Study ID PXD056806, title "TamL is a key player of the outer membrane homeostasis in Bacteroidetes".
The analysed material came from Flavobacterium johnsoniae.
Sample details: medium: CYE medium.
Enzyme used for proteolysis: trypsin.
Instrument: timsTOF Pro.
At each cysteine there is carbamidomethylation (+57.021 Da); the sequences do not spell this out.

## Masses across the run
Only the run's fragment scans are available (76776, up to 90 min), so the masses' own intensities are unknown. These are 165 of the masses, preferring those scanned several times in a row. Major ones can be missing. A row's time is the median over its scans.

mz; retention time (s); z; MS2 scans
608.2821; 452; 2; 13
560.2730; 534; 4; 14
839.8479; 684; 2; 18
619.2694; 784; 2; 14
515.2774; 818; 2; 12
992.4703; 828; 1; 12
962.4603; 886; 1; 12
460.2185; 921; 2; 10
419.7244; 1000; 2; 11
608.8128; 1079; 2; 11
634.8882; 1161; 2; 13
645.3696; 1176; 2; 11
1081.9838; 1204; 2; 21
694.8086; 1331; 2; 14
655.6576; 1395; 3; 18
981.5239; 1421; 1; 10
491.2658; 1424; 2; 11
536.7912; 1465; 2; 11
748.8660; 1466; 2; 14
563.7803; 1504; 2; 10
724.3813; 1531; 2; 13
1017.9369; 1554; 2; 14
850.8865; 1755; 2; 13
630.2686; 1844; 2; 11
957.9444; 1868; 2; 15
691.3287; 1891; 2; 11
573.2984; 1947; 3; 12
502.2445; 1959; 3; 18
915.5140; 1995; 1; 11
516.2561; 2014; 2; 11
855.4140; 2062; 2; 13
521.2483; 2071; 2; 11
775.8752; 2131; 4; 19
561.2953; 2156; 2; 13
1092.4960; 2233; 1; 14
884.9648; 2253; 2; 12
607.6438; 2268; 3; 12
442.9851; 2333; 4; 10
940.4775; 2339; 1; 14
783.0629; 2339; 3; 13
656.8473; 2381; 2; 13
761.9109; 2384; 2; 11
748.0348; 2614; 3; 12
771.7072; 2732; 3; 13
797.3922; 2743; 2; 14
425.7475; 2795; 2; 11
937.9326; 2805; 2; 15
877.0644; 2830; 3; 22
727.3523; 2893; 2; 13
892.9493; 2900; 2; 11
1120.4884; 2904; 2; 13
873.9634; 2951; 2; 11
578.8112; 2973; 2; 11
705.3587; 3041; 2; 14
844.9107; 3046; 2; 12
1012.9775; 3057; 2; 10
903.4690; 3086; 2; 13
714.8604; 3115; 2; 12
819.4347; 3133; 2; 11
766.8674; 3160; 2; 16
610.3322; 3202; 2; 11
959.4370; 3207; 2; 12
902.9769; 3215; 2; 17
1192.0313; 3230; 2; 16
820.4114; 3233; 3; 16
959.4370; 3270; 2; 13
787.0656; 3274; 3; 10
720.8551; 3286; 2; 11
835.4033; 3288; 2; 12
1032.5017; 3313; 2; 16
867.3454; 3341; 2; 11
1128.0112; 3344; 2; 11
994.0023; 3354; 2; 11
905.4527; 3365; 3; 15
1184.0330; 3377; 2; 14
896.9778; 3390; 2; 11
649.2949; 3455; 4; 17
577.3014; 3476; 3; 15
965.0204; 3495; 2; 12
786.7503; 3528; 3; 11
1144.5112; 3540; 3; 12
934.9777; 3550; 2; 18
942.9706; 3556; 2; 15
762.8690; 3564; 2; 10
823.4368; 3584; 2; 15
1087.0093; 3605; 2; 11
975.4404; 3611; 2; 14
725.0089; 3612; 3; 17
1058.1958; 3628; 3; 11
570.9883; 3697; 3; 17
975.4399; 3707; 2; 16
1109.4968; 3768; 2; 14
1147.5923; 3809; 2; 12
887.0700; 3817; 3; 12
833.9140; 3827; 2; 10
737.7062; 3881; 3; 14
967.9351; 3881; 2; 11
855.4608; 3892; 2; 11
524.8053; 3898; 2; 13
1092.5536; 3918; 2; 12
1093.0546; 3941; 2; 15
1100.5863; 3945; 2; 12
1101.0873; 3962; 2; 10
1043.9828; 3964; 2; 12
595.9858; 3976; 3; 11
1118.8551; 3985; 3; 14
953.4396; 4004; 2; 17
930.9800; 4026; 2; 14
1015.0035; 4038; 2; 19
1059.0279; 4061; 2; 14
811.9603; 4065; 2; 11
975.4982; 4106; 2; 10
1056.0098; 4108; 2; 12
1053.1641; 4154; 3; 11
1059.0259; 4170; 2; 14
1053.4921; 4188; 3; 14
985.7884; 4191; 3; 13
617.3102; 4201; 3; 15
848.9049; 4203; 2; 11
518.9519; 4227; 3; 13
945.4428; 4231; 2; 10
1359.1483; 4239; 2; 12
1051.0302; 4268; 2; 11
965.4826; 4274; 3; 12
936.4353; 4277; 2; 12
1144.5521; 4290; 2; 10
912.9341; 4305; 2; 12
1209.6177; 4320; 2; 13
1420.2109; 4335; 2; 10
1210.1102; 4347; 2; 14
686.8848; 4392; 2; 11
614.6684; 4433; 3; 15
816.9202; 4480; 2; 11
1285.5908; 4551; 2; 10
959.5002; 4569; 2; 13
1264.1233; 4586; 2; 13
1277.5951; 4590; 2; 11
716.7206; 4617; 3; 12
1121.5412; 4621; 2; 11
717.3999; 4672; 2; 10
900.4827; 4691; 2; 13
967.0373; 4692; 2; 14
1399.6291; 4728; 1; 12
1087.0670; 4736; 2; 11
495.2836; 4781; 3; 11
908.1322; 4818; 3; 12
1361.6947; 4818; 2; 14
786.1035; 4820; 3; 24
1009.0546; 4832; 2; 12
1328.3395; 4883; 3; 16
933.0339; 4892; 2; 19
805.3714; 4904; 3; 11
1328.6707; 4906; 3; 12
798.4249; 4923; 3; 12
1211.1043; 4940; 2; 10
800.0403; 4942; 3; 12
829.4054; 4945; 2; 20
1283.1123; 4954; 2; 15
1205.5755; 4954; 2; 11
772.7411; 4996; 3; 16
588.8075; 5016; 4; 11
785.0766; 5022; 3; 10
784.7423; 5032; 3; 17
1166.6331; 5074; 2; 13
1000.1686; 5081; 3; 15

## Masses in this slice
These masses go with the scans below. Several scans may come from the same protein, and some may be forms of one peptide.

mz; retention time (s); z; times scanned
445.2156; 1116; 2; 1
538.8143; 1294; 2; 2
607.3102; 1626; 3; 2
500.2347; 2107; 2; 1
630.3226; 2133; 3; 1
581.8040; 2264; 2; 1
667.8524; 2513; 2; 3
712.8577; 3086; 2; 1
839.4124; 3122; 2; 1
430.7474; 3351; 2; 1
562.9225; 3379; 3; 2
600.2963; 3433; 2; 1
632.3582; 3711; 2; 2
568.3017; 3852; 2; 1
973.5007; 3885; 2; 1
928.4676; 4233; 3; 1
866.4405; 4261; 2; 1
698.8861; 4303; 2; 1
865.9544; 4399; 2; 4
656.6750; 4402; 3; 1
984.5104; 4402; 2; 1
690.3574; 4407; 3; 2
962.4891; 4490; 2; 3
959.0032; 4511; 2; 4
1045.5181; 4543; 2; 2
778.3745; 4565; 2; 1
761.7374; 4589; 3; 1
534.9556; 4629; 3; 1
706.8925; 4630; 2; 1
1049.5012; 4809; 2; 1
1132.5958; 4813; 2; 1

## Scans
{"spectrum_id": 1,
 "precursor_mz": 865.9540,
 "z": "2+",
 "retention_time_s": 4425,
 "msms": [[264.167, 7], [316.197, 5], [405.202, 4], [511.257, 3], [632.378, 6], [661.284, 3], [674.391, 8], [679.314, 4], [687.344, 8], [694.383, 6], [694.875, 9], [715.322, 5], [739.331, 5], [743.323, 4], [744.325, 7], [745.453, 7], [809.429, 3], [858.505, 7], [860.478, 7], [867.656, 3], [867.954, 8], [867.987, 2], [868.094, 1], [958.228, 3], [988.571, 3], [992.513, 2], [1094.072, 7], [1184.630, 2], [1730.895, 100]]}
Likeliest peptide: DDLGNDIKDLGFIPAK
Match probability: 0.90
Other candidates: nothing close
Ion assignments:
y6: 632.378
y13++: 694.383
a7: 715.322
b7: 743.323
y7: 745.453
y8: 860.478
y9: 988.571
precursor: 1730.895

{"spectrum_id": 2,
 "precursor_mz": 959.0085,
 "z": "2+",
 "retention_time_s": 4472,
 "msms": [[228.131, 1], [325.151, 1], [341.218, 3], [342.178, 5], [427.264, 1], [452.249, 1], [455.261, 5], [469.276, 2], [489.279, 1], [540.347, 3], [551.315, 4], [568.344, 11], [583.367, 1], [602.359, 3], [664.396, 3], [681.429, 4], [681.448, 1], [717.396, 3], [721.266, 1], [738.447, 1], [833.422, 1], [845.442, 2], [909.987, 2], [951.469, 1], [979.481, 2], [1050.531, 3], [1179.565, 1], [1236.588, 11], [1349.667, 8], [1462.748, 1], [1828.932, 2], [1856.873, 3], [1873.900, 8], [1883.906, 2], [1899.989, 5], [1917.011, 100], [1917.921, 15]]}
Likeliest peptide: VQNLLIGEAFDDLREGK
Match probability: 0.99
Other candidates: nothing close
Ion assignments:
b2: 228.131
b3-NH3: 325.151
int(NLL): 341.218
b3: 342.178
a4: 427.264
b4: 455.261
int(QNLL): 469.276
y4: 489.279
a5: 540.347
b5-NH3: 551.315
b5: 568.344
y5: 602.359
b6-NH3: 664.396
b6: 681.429
y6: 717.396
b7: 738.447
y15++: 845.442
y8: 979.481
y9: 1050.531
y10: 1179.565
y11: 1236.588
y12: 1349.667
y13: 1462.748
precursor: 1917.011

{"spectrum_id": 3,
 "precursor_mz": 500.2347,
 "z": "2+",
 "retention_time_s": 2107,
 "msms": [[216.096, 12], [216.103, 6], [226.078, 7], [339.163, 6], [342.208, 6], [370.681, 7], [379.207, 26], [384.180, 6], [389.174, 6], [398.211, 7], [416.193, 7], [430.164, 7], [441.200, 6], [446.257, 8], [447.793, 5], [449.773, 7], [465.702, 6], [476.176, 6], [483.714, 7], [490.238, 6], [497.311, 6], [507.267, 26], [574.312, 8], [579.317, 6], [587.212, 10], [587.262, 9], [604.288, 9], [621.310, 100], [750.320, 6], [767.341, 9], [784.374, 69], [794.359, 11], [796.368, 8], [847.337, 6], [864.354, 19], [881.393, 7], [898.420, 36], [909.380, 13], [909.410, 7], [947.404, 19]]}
Likeliest peptide: TNYNQGFR
Match probability: 0.99
Other candidates: nothing close
Ion assignments:
b2: 216.096
y3: 379.207
y6-NH3++: 384.180
y7-NH3++: 441.200
b4-NH3: 476.176
y4-NH3: 490.238
y4: 507.267
y5-NH3: 604.288
y5: 621.310
y6-NH3: 767.341
y6: 784.374
y7-NH3: 881.393
y7: 898.420

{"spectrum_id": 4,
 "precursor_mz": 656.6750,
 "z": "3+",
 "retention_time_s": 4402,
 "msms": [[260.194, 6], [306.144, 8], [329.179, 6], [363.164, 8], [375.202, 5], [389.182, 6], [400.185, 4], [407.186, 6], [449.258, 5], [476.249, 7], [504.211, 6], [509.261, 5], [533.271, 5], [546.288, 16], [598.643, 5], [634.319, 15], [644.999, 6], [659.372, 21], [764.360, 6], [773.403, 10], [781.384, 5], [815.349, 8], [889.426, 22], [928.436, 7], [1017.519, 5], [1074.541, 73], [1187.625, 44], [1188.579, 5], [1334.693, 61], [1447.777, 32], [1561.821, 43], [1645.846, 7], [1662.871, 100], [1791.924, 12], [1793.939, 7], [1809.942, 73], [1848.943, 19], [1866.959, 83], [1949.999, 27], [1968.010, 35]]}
Likeliest peptide: TGFTNLFLGKDDLGNDIK
Match probability: 0.99
Other candidates: nothing close
Ion assignments:
y2: 260.194
b3: 306.144
int(TNL): 329.179
int(FTN): 363.164
int(NLF): 375.202
b4-H2O: 389.182
int(DLGN): 400.185
int(FTNL): 476.249
b5-NH3: 504.211
y9++: 509.261
y5: 546.288
b6: 634.319
y6: 659.372
b7-NH3: 764.360
b7: 781.384
y8: 889.426
y9: 1017.519
y10: 1074.541
y11: 1187.625
y12: 1334.693
y13: 1447.777
y14: 1561.821
y15-NH3: 1645.846
y15: 1662.871
y16-H2O: 1791.924
y16: 1809.942
y17-H2O: 1848.943
y17: 1866.959
precursor: 1968.010

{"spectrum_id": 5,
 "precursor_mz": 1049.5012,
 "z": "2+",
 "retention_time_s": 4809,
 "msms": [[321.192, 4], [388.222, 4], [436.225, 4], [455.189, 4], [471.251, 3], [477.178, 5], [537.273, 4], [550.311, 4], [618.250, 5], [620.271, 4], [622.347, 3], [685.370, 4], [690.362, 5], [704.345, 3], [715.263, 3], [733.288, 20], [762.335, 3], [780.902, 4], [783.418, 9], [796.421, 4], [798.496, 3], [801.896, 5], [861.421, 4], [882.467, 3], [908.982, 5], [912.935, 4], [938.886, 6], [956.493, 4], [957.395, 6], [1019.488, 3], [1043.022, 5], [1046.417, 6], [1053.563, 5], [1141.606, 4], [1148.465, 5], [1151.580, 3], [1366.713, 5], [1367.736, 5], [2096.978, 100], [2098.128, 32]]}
Likeliest peptide: YQYYDPESGLVSFINFR
Match probability: 0.90
Other candidates: nothing close
Ion assignments:
y3: 436.225
b3: 455.189
b4: 618.250
b5-H2O: 715.263
b5: 733.288
y6: 783.418
y7: 882.467
b8: 1046.417

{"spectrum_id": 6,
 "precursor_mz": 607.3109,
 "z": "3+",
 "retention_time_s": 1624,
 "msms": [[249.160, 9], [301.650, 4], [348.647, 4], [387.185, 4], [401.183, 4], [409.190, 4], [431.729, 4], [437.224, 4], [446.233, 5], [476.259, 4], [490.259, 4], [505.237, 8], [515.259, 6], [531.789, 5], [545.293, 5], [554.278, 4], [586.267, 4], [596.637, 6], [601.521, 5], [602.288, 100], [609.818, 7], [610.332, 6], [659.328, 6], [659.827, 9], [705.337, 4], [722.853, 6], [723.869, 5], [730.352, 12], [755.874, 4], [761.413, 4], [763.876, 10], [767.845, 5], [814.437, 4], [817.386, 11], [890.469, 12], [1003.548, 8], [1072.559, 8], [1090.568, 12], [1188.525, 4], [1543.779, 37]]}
Likeliest peptide: YLVQKEEISQPSENR
Match probability: 0.99
Other candidates: nothing close
Ion assignments:
a2: 249.160
y5++: 301.650
int(KEE): 387.185
y3-NH3: 401.183
y7++: 409.190
b7-NH3++: 437.224
y4: 505.237
y13+++: 515.259
y10-NH3++: 586.267
y5: 602.288
b10++: 609.818
y12++: 722.853
y6: 730.352
b6: 761.413
y13-NH3++: 763.876
y7: 817.386
b7: 890.469
b8: 1003.548
b9-H2O: 1072.559
b9: 1090.568
y10: 1188.525
y13: 1543.779

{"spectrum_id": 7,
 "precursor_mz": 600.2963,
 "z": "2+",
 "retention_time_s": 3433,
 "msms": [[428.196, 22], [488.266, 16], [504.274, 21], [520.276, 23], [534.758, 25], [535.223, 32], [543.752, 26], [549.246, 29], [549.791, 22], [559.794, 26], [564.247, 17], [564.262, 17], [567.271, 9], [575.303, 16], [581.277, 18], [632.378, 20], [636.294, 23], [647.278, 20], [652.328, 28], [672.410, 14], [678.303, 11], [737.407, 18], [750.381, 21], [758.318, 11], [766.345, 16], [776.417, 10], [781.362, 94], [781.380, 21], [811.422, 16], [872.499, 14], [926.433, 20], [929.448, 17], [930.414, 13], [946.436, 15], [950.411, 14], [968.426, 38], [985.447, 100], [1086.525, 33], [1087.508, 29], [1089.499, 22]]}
Likeliest peptide: none found

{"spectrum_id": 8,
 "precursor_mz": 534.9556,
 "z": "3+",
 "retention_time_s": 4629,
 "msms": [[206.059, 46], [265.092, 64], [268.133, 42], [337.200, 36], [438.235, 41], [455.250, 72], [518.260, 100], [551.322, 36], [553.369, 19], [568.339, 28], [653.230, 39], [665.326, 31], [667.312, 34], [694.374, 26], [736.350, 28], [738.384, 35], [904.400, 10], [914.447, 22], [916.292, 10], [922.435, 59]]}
Relative to scan 2, the neutral mass is about 314.16 Da lighter. The peaks in common include scan 2's b5. Shifted by that mass: scan 2's y8 to 665.326 (y5 here), y11 to 922.435 (y8 here).
Likeliest peptide: VQNLLIGEAFDDLR
Match probability: 0.90
Other candidates: nothing close
Ion assignments:
b4-NH3: 438.235
y4: 518.260
b5-NH3: 551.322
b5: 568.339
y5: 665.326
y6: 736.350
y8-H2O: 904.400
y8: 922.435

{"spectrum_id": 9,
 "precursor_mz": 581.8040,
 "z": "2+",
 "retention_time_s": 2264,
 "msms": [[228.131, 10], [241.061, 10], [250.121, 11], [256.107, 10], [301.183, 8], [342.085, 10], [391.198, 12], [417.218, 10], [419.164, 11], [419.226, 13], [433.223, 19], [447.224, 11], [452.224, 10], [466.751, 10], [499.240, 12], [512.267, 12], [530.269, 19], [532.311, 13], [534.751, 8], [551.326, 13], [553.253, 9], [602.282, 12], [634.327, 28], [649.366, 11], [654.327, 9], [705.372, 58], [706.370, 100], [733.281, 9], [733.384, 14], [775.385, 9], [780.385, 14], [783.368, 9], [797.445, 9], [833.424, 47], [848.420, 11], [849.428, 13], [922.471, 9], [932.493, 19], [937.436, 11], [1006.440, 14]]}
Likeliest peptide: VMVQASPQFR
Match probability: 0.80
Other candidates: nothing close
Ion assignments:
y7++: 417.218
y3-NH3: 433.223
y8++: 466.751
y4-NH3: 530.269
y5: 634.327
y6: 705.372
y7: 833.424
y8: 932.493

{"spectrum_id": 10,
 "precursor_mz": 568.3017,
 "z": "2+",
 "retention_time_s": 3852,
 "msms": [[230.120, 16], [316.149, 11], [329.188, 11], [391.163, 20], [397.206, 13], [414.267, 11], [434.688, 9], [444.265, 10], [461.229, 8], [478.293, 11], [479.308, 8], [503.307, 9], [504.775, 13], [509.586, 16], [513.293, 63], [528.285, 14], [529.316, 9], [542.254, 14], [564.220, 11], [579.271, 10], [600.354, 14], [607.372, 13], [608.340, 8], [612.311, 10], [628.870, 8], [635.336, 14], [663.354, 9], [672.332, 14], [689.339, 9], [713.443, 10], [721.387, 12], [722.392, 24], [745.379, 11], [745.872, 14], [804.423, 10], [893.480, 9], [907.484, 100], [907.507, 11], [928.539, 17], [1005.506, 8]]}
Likeliest peptide: DISVNEFIAK
Match probability: 0.90
Other candidates: nothing close
Ion assignments:
b3: 316.149
int(NEF): 391.163
b4-H2O: 397.206
y6: 721.387
y8: 907.484

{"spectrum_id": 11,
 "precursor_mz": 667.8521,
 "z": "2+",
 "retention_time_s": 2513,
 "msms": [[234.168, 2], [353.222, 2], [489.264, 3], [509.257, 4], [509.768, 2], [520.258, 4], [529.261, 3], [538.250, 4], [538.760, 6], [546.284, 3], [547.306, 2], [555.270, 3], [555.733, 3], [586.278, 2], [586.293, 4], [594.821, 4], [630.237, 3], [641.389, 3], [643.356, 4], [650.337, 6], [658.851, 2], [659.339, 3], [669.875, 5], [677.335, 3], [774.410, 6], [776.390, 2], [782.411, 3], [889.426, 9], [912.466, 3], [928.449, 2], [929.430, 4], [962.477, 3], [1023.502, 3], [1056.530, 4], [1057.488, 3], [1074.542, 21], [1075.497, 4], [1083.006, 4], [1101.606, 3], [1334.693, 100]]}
Compared with scan 4, this peptide measures about 633.31 Da lighter. Recurring here: scan 4's y5, y8, y9++ and y10.
Likeliest peptide: FLGKDDLGNDIK
Match probability: 0.99
Other candidates: nothing close
Ion assignments:
y4: 489.264
y9++: 509.257
y5-NH3: 529.261
b10++: 538.250
y5: 546.284
b11-NH3++: 586.278
precursor-H2O++: 658.851
precursor-NH3++: 659.339
y7: 774.410
y8: 889.426
y10-H2O: 1056.530
b10-H2O: 1057.488
y10: 1074.542
b10: 1075.497
precursor: 1334.693

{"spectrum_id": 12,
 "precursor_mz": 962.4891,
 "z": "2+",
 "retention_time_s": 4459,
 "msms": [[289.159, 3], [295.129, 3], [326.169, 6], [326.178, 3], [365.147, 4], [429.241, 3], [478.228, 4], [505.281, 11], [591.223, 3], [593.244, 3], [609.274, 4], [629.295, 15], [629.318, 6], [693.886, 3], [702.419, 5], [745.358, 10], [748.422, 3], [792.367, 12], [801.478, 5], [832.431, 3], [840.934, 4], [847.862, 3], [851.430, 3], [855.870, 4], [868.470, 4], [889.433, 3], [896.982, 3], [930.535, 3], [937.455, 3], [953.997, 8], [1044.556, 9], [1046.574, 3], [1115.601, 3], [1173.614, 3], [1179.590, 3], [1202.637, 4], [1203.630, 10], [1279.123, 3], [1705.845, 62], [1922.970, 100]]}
Likeliest peptide: MLSYNISANEVINSLQK
Match probability: 0.90
Other candidates: nothing close
Ion assignments:
b5: 609.274
y6: 702.419
b7-NH3: 792.367
y7: 801.478
y16++: 896.982
y8: 930.535
precursor-NH3++: 953.997
y9: 1044.556
y10: 1115.601
y11: 1202.637

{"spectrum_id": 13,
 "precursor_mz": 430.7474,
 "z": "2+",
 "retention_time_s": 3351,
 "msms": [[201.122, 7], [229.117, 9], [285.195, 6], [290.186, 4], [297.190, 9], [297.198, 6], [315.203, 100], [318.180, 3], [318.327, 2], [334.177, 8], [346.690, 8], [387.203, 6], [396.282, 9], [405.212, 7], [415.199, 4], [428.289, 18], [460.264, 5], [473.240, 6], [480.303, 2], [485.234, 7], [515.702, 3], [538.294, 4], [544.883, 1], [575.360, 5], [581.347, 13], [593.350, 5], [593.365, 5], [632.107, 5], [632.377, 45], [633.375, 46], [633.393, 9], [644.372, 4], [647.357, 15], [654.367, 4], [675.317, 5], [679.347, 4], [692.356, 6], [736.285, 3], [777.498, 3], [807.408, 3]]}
Likeliest peptide: DLGFIPAK
Match probability: 0.99
Other candidates: nothing close
Ion assignments:
a2: 201.122
b2: 229.117
y3: 315.203
int(LGF): 318.180
b4-H2O: 415.199
y4: 428.289
y5: 575.360
y6: 632.377

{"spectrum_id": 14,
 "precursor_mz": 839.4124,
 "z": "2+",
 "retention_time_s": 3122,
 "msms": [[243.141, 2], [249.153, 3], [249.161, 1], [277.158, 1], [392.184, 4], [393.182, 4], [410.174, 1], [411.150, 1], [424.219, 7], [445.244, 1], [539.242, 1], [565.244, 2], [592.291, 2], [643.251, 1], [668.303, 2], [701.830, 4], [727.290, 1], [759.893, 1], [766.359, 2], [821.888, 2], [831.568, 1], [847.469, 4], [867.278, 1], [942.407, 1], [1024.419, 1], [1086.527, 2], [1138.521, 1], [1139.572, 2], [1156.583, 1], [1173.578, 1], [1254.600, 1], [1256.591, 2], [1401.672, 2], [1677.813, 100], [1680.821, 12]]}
Likeliest peptide: YIDISVRYEDYNK
Match probability: 0.99
Other candidates: nothing close
Ion assignments:
a2: 249.161
b2: 277.158
b3: 392.184
y3: 424.219
y4: 539.242
b5: 592.291
b12++: 766.359
b7: 847.469
y8: 1086.527
b9: 1139.572
b10: 1254.600
y11: 1401.672
precursor: 1677.813

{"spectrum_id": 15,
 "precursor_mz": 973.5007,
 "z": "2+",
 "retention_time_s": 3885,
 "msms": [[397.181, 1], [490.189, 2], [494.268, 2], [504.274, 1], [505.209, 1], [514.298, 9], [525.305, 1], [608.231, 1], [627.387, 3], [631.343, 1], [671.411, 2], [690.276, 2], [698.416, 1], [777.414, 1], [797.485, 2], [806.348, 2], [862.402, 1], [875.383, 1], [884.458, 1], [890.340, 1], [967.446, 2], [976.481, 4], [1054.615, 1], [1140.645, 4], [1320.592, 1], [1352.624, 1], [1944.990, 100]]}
Likeliest peptide: YTGANAEVSANAVALPLER
Match probability: 0.90
Other candidates: nothing close
Ion assignments:
b5-NH3: 490.189
y4: 514.298
y5: 627.387
b7-NH3: 690.276
y6: 698.416
y15++: 777.414
y7: 797.485
b9-H2O: 875.383
y11: 1140.645

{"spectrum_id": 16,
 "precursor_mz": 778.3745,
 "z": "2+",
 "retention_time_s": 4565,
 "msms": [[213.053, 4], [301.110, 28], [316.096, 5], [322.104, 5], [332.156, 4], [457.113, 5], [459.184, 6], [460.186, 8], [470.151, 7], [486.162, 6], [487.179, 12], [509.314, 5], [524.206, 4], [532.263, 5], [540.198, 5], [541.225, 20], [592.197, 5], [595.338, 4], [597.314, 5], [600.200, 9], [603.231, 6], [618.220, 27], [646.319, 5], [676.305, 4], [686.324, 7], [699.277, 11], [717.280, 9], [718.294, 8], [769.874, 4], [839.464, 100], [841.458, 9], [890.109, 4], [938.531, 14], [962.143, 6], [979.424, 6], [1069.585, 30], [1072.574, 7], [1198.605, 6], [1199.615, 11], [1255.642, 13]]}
Likeliest peptide: NDAGEMVPFSTFIK
Match probability: 0.90
Other candidates: nothing close
Ion assignments:
b2-NH3: 213.053
b3: 301.110
a5: 459.184
b5-NH3: 470.151
b5: 487.179
y5: 595.338
b6-H2O: 600.200
b6: 618.220
b7-H2O: 699.277
b7: 717.280
precursor-NH3++: 769.874
y7: 839.464
y8: 938.531
y9: 1069.585
y10: 1198.605
y11: 1255.642

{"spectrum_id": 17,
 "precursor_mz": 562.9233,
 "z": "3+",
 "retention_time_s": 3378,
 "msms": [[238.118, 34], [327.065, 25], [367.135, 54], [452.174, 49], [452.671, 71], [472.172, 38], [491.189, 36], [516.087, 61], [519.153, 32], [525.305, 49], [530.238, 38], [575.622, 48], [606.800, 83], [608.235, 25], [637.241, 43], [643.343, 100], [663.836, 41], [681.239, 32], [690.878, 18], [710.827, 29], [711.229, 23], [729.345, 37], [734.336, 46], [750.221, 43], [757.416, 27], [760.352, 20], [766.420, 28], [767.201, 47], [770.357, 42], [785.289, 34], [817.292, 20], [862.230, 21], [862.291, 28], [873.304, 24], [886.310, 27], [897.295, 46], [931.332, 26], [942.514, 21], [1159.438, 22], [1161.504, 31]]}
Likeliest peptide: NDMNHDGFLDNPLGK
Match probability: 0.99
Other candidates: nothing close
Ion assignments:
int(NHD): 367.135
y11++: 606.800
b11++: 637.241
y6: 643.343
y12++: 663.836
y13++: 729.345
b8: 931.332
y9-H2O: 942.514
b10: 1159.438

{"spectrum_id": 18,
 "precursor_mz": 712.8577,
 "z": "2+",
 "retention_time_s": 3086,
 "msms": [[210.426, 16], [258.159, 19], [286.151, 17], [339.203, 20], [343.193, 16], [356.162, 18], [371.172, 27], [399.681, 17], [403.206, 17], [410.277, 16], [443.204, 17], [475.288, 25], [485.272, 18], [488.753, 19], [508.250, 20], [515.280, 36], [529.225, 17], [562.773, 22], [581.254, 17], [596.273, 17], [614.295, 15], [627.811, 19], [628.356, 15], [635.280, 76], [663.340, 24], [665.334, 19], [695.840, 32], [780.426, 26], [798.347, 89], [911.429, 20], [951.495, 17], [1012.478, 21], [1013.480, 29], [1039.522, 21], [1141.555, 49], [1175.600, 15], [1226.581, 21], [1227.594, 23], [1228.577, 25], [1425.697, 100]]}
Likeliest peptide: VVGMSNGSFASQLK
Match probability: 0.90
Other candidates: nothing close
Ion assignments:
y4: 475.288
y13++: 663.340
y7: 780.426
y9: 951.495
y12: 1226.581
y12 M+1: 1227.594
Another precursor seems to contribute: TAIQTLYPM(ox)TDR (2+, m/z 713.36): b5 515.280, y5 635.280, y6 798.347, y7 911.429, y8 1012.478

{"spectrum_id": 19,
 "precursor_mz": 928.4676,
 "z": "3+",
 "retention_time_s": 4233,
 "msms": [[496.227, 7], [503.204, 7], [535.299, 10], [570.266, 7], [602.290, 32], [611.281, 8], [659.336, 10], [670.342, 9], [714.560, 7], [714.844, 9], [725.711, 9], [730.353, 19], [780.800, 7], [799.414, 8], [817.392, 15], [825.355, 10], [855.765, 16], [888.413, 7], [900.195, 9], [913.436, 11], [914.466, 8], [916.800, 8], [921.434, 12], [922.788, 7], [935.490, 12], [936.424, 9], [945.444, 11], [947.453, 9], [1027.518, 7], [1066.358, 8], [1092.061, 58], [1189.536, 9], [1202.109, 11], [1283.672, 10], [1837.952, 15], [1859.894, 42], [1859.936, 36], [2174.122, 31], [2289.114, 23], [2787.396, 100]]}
Compared with scan 6, the neutral mass is about 963.47 Da heavier. The peaks in common include that scan's y5, y6 and y7.
Likeliest peptide: AFYLDPEKYLVQKEEISQPSENR
Match probability: 0.90
Other candidates: nothing close
Ion assignments:
y5: 602.290
b11++: 670.342
y6: 730.353
y7: 817.392
y21+++: 855.765
y8-NH3: 913.436
precursor-NH3+++: 922.788
b8-NH3: 947.453
b17++: 1027.518
y18: 2174.122
y19: 2289.114

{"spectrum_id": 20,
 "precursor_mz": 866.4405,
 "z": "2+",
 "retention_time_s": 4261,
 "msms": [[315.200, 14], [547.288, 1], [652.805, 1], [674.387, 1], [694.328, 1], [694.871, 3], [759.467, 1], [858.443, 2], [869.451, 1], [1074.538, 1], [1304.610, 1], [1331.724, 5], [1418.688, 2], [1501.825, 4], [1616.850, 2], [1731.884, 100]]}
Likeliest peptide: DDLGN(deam)DIKDLGFIPAK
Match probability: 0.80
Other candidates: nothing close
Ion assignments:
y3: 315.200
b12++: 652.805
y13++: 694.871
b12: 1304.610
y12: 1331.724
y14: 1501.825
y15: 1616.850
precursor: 1731.884

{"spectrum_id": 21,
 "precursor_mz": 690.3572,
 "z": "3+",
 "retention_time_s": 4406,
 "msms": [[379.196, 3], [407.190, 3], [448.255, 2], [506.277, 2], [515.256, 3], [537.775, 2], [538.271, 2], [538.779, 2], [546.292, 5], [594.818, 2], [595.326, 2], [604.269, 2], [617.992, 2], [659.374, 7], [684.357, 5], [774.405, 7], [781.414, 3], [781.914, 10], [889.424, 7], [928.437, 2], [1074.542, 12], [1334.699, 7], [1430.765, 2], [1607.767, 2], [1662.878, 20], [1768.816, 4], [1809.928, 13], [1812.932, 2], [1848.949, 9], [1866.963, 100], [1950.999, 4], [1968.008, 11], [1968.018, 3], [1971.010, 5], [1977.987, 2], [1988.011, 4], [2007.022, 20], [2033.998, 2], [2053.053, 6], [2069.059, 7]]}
Relative to scan 4, this peptide measures about 101.05 Da heavier. Recurring here: scan 4's y5, y6, y8, y10, y12, y15, y16 and y17. Moved by the same mass: scan 4's b3 to 407.190 (b4 here).
Likeliest peptide: TTGFTNLFLGKDDLGNDIK
Match probability: 0.99
Other candidates: nothing close
Ion assignments:
y7-NH3++: 379.196
b4: 407.190
y10++: 537.775
y10++ M+1: 538.271
y5: 546.292
b6-H2O: 604.269
y6: 659.374
precursor-H2O+++: 684.357
y7: 774.405
y14++: 781.414
y8: 889.424
y10: 1074.542
y12: 1334.699
y13-NH3: 1430.765
y15: 1662.878
y16: 1809.928
y17-H2O: 1848.949
y17: 1866.963
y18-NH3: 1950.999
y18: 1968.008
precursor: 2069.059

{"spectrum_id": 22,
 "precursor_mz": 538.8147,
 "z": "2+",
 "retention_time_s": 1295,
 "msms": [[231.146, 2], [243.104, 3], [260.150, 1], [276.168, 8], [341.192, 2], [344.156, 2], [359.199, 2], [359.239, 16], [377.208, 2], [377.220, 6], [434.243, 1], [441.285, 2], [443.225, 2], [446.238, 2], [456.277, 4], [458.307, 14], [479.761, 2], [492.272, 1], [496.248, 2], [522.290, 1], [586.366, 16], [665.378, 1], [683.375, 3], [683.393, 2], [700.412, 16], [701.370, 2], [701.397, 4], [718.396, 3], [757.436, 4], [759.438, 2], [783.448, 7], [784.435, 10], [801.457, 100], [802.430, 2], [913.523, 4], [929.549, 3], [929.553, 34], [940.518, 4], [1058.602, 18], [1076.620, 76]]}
Likeliest peptide: FKTNQVALR
Match probability: 0.99
Other candidates: nothing close
Ion assignments:
b2: 276.168
int(TNQ): 344.156
y3: 359.239
b3: 377.220
y4-NH3: 441.285
int(TNQV): 443.225
y8-H2O++: 456.277
y4: 458.307
y5: 586.366
y6-NH3: 683.375
y6: 700.412
b6-NH3: 701.370
b6: 718.396
y7-H2O: 783.448
y7-NH3: 784.435
y7: 801.457
y8: 929.553
precursor: 1076.620

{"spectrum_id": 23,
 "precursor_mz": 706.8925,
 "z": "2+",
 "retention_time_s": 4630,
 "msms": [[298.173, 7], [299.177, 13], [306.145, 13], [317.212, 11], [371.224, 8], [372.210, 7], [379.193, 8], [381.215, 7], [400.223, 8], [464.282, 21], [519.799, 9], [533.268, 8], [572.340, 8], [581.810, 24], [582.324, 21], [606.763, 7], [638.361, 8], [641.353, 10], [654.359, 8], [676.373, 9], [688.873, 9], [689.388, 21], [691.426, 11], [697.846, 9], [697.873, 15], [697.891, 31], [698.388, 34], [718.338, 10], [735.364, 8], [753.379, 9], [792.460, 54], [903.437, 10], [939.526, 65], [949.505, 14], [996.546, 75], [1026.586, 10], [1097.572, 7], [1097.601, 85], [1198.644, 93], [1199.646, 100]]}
Likeliest peptide: TLTTGFTNLFLGK
Match probability: 0.99
Other candidates: nothing close
Ion assignments:
b3-H2O: 298.173
int(TGF): 306.145
y4: 464.282
y6: 691.426
precursor-H2O++: 697.891
precursor-NH3++: 698.388
y7: 792.460
y8: 939.526
b9: 949.505
y9: 996.546
y10: 1097.601
y11: 1198.644
y11 M+1: 1199.646

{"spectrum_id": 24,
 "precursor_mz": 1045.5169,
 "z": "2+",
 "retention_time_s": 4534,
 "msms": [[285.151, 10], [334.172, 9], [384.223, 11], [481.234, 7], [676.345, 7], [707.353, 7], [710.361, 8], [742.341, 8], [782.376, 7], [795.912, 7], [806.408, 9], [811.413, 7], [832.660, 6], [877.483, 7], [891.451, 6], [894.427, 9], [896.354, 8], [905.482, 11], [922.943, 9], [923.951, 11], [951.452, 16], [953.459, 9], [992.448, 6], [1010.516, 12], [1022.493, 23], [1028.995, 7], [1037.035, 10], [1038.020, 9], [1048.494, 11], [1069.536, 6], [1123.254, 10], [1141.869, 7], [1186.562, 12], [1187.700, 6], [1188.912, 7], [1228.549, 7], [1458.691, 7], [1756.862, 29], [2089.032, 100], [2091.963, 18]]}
Likeliest peptide: VFSPVFEVYAGGENIGNYK
Match probability: 0.90
Other candidates: nothing close
Ion assignments:
b3: 334.172
y4: 481.234
b7: 806.408
a8: 877.483
y8: 894.427
b8: 905.482
y9: 951.452
y10: 1022.493
y16: 1756.862

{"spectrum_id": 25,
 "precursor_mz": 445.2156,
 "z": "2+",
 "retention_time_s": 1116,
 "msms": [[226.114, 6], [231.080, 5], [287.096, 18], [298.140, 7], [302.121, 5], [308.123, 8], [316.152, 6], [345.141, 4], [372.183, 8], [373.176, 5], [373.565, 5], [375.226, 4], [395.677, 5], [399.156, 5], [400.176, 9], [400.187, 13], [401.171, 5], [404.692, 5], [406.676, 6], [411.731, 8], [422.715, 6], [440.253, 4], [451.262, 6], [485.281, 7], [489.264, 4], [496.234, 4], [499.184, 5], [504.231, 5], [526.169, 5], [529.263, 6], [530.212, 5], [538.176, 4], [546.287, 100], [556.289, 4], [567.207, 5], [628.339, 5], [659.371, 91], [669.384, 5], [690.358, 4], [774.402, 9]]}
Against scan 11, the neutral mass is about 445.27 Da lighter. Shared peaks include scan 11's y4, y5 and y7.
Likeliest peptide: DDLGNDIK
Match probability: 0.99
Other candidates: nothing close
Ion assignments:
a3: 316.152
y3: 375.226
b4: 401.171
y4: 489.264
y5-NH3: 529.263
y5: 546.287
y6: 659.371
y7: 774.402

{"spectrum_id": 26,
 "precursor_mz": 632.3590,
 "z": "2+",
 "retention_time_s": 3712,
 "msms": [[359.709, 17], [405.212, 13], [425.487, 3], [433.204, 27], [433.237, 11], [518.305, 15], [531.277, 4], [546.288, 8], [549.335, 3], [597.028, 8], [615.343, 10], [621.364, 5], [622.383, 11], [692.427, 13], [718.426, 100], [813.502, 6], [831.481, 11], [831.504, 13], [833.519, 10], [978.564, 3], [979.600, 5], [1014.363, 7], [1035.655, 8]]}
Compared with scan 13, this peptide measures about 403.22 Da heavier. Shifted by that mass: that scan's y3 to 718.426 (y7 here), y4 to 831.504 (y8 here), y5 to 978.564 (y9 here).
Likeliest peptide: DLGFIPAKAGFK
Match probability: 0.90
Other candidates: nothing close
Ion assignments:
y7++: 359.709
y4-NH3: 405.212
b4: 433.204
y10++: 518.305
b5: 546.288
y6: 621.364
y7: 718.426
y8: 831.504
y9: 978.564

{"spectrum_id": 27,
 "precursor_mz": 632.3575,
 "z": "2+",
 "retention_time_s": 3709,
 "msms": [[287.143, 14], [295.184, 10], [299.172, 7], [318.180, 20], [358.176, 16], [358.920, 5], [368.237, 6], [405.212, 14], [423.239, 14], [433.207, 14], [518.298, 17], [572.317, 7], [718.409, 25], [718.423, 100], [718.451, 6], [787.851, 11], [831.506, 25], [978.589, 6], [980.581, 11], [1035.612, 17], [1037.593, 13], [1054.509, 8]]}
Same precursor as scan 26 and at about the same time. Recurring here: scan 26's b4, y7, y8 and y10++.
Likeliest peptide: DLGFIPAKAGFK
Match probability: 0.90
Other candidates: nothing close
Ion assignments:
int(LGF): 318.180
y4-NH3: 405.212
b4: 433.207
y10++: 518.298
int(PAKAGF): 572.317
y7: 718.423
y8: 831.506
y9: 978.589
y10: 1035.612

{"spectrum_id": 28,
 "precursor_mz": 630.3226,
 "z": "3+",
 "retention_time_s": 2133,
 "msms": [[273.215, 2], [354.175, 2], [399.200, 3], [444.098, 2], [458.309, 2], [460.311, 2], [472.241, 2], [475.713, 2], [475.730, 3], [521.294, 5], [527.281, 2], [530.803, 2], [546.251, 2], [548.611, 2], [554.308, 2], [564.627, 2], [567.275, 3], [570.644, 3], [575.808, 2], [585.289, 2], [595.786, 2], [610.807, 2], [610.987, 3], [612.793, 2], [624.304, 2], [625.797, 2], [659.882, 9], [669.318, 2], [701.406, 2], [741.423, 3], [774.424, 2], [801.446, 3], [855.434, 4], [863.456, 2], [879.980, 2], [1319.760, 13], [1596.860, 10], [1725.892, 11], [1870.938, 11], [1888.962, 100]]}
Likeliest peptide: YEDYNKFKTNQVALR
Match probability: 0.90
Other candidates: nothing close
Ion assignments:
y4: 458.309
y11++: 659.882
y12++: 741.423
y7: 801.446
y14++: 863.456
y13: 1596.860
y14: 1725.892
precursor: 1888.962

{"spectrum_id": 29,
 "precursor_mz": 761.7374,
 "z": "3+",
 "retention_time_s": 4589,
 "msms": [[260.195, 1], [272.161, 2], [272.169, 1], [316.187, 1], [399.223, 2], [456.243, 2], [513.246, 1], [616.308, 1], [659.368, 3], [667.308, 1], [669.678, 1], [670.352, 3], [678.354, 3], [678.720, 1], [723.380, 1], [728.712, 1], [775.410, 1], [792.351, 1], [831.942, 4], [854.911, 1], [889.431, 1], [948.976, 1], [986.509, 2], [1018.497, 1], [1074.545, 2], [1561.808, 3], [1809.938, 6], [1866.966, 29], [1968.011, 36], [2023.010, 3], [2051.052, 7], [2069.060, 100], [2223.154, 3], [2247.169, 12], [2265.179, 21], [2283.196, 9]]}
Compared with scan 21, the neutral mass is about 214.14 Da heavier. The peaks in common include scan 21's y6, y8, y10, y16, y17 and y18.
Likeliest peptide: TLTTGFTNLFLGKDDLGNDIK
Match probability: 0.99
Other candidates: nothing close
Ion assignments:
y2: 260.195
b3: 316.187
b4-H2O: 399.223
b5-H2O: 456.243
y6: 659.368
y15++: 831.942
y8: 889.431
y10: 1074.545
y14: 1561.808
y16: 1809.938
y17: 1866.966
y18: 1968.011
y19-H2O: 2051.052
y19: 2069.060
precursor: 2283.196

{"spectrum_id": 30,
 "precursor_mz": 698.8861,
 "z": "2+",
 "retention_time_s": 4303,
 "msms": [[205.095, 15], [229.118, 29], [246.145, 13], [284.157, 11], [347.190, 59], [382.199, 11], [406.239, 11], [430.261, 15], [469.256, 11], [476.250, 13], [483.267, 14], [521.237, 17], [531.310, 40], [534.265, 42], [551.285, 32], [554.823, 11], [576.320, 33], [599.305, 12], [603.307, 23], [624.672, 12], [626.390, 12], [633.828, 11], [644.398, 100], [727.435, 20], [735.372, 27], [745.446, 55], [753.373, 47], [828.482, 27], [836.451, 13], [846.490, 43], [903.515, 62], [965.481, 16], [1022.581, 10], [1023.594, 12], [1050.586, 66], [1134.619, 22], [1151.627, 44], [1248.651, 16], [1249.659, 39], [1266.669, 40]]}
Likeliest peptide: KTSLTLTTGFTNL
Match probability: 0.99
Other candidates: nothing close
Ion assignments:
y2-NH3: 229.118
y2: 246.145
y3: 347.190
b4: 430.261
y4-H2O: 476.250
b5: 531.310
y5-NH3: 534.265
y5: 551.285
b11++: 576.320
b6-H2O: 626.390
b6: 644.398
b7-H2O: 727.435
y7-H2O: 735.372
b7: 745.446
y7: 753.373
b8-H2O: 828.482
b8: 846.490
b9: 903.515
b10: 1050.586
b11-NH3: 1134.619
b11: 1151.627
b12-NH3: 1248.651

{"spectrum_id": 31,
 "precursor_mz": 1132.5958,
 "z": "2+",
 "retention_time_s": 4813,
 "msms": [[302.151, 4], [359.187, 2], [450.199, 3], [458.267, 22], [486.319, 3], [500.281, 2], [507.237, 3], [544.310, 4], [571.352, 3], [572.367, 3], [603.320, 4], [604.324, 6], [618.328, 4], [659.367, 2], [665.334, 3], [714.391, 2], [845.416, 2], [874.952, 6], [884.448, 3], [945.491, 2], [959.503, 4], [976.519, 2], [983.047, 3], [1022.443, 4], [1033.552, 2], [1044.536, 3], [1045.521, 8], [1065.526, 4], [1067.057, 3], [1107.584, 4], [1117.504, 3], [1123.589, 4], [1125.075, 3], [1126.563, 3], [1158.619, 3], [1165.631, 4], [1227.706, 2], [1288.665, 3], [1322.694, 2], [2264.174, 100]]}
Likeliest peptide: MLGLTSPYLMITEENIPSVR
Match probability: 0.90
Other candidates: nothing close
Ion assignments:
b3: 302.151
y4: 458.267
y5: 571.352
b6: 603.320
b8-H2O: 845.416
y15++: 874.952
b9: 976.519
y9: 1044.536
y19++: 1067.057
precursor-H2O++: 1123.589
y11: 1288.665
precursor: 2264.174

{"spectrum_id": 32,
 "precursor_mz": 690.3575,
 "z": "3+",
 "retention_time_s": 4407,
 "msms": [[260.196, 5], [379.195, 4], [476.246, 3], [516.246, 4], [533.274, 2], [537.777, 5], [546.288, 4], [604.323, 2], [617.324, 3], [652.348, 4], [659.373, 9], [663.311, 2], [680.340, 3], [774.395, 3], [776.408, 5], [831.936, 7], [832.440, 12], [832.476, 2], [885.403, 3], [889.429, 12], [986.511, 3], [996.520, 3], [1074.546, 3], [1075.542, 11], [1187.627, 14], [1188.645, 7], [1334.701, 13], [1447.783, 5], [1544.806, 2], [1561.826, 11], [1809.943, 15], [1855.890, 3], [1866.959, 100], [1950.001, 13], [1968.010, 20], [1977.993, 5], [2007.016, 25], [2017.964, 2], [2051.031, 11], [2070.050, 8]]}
The same precursor as scan 21 and at about the same time. The peaks in common include scan 21's y7, y8, y10, y10++, y12, y16, y17 and y18.
Likeliest peptide: TTGFTNLFLGKDDLGNDIK
Match probability: 0.99
Other candidates: nothing close
Ion assignments:
y2: 260.196
y7-NH3++: 379.195
y10++: 537.777
y5: 546.288
y6: 659.373
y7: 774.395
y15++: 831.936
y15++ M+1: 832.440
y8: 889.429
y10: 1074.546
y11: 1187.627
y12: 1334.701
y13: 1447.783
y14-NH3: 1544.806
y14: 1561.826
y16: 1809.943
y17: 1866.959
y18-H2O: 1950.001
y18: 1968.010

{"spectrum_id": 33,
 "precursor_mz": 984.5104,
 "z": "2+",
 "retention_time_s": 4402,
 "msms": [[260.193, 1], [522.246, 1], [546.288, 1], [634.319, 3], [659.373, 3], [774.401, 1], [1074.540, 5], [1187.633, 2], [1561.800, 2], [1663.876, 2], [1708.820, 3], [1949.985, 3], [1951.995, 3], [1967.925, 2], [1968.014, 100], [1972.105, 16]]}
The same neutral mass as scan 4, in a different charge state and at about the same time. Shared peaks include that scan's b6, y2, y5, y6, y10 and y11.
Likeliest peptide: TGFTNLFLGKDDLGNDIK
Match probability: 0.90
Other candidates: nothing close
Ion assignments:
y2: 260.193
y5: 546.288
b6: 634.319
y6: 659.373
y7: 774.401
y10: 1074.540
y11: 1187.633
b16: 1708.820
precursor: 1968.014

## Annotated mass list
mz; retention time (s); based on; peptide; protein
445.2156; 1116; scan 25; DDLGNDIK; Outer membrane protein beta-barrel domain-containing protein (A0A1M6WKS6)
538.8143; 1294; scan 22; FKTNQVALR; Outer membrane protein beta-barrel domain-containing protein (A0A1M6WKS6)
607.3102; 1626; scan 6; YLVQKEEISQPSENR; Hypothetical lipoprotein (A5FL25)
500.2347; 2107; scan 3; TNYNQGFR; Outer membrane protein beta-barrel domain-containing protein (A0A1M6WKS6)
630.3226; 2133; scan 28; YEDYNKFKTNQVALR; Outer membrane protein beta-barrel domain-containing protein (A0A1M6WKS6)
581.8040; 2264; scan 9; VMVQASPQFR (uncertain); Hydrophobic/amphiphilic exporter-1, HAE1 family (A0A1M5MXF5), if the peptide is right
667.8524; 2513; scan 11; FLGKDDLGNDIK; Outer membrane protein beta-barrel domain-containing protein (A0A1M6WKS6)
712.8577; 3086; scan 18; VVGMSNGSFASQLK; Phage repressor protein C, contains Cro/C1-type HTH and peptisase s24 domains (A0A1M5FRU2)
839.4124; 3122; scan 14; YIDISVRYEDYNK; Outer membrane protein beta-barrel domain-containing protein (A0A1M6WKS6)
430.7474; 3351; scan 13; DLGFIPAK; Outer membrane protein beta-barrel domain-containing protein (A0A1M6WKS6)
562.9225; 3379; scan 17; NDMNHDGFLDNPLGK; Outer membrane receptor for ferrienterochelin and colicins (A0A1M5GNE7)
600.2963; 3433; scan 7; no label; -
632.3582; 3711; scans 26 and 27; DLGFIPAKAGFK; Outer membrane protein beta-barrel domain-containing protein (A0A1M6WKS6)
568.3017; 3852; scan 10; DISVNEFIAK; Hydrophobic/amphiphilic exporter-1, HAE1 family (A0A1M5MXF5)
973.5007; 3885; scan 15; YTGANAEVSANAVALPLER; Hydrophobic/amphiphilic exporter-1, HAE1 family (A0A1M5MXF5)
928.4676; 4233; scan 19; AFYLDPEKYLVQKEEISQPSENR; Hypothetical lipoprotein (A5FL25)
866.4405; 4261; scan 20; DDLGN(deam)DIKDLGFIPAK (uncertain); Outer membrane protein beta-barrel domain-containing protein (A0A1M6WKS6), if the peptide is right
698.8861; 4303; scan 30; KTSLTLTTGFTNL; Outer membrane protein beta-barrel domain-containing protein (A0A1M6WKS6)
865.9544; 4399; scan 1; DDLGNDIKDLGFIPAK; Outer membrane protein beta-barrel domain-containing protein (A0A1M6WKS6)
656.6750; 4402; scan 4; TGFTNLFLGKDDLGNDIK; Outer membrane protein beta-barrel domain-containing protein (A0A1M6WKS6)
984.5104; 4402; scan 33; TGFTNLFLGKDDLGNDIK; Outer membrane protein beta-barrel domain-containing protein (A0A1M6WKS6)
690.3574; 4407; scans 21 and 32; TTGFTNLFLGKDDLGNDIK; Outer membrane protein beta-barrel domain-containing protein (A0A1M6WKS6)
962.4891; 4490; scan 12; MLSYNISANEVINSLQK; Hydrophobic/amphiphilic exporter-1, HAE1 family (A0A1M5MXF5)
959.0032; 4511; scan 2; VQNLLIGEAFDDLREGK; Hypothetical lipoprotein (A5FL25)
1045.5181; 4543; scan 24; VFSPVFEVYAGGENIGNYK; Outer membrane receptor for ferrienterochelin and colicins (A0A1M5GNE7)
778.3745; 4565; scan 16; NDAGEMVPFSTFIK; Hydrophobic/amphiphilic exporter-1, HAE1 family (A0A1M5MXF5)
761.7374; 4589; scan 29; TLTTGFTNLFLGKDDLGNDIK; Outer membrane protein beta-barrel domain-containing protein (A0A1M6WKS6)
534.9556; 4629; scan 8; VQNLLIGEAFDDLR; Hypothetical lipoprotein (A5FL25)
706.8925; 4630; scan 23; TLTTGFTNLFLGK; Outer membrane protein beta-barrel domain-containing protein (A0A1M6WKS6)
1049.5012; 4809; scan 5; YQYYDPESGLVSFINFR; Outer membrane receptor for ferrienterochelin and colicins (A0A1M5GNE7)
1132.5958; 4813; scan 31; MLGLTSPYLMITEENIPSVR; Outer membrane receptor for ferrienterochelin and colicins (A0A1M5GNE7)

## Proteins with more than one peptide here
- Scans 1, 3, 4, 11, 13, 14, 21, 22, 23, 25, 26, 27, 28, 29, 30, 32 and 33: 14 peptides of Outer membrane protein beta-barrel domain-containing protein (SAMN05444388_102608, A0A1M6WKS6). These scans cover residues 27-34, 66-102 and 143-164 of its 171 residues. Scan 20 may belong here too.
- Scans 2, 6, 8 and 19: 4 peptides of Hypothetical lipoprotein (Fjoh_1066, A5FL25). These scans cover residues 135-151 and 174-196 of its 259 residues.
- Scans 5, 17, 24 and 31: 4 peptides of Outer membrane receptor for ferrienterochelin and colicins (SAMN05444388_101491, A0A1M5GNE7). These scans cover residues 87-106, 199-213, 221-237 and 611-629 of its 668 residues.
- Scans 10, 12, 15 and 16: 4 peptides of Hydrophobic/amphiphilic exporter-1, HAE1 family (SAMN05444388_104347, A0A1M5MXF5). These scans cover residues 49-67, 194-210, 641-650 and 792-805 of its 1038 residues. Scan 9 may belong here too.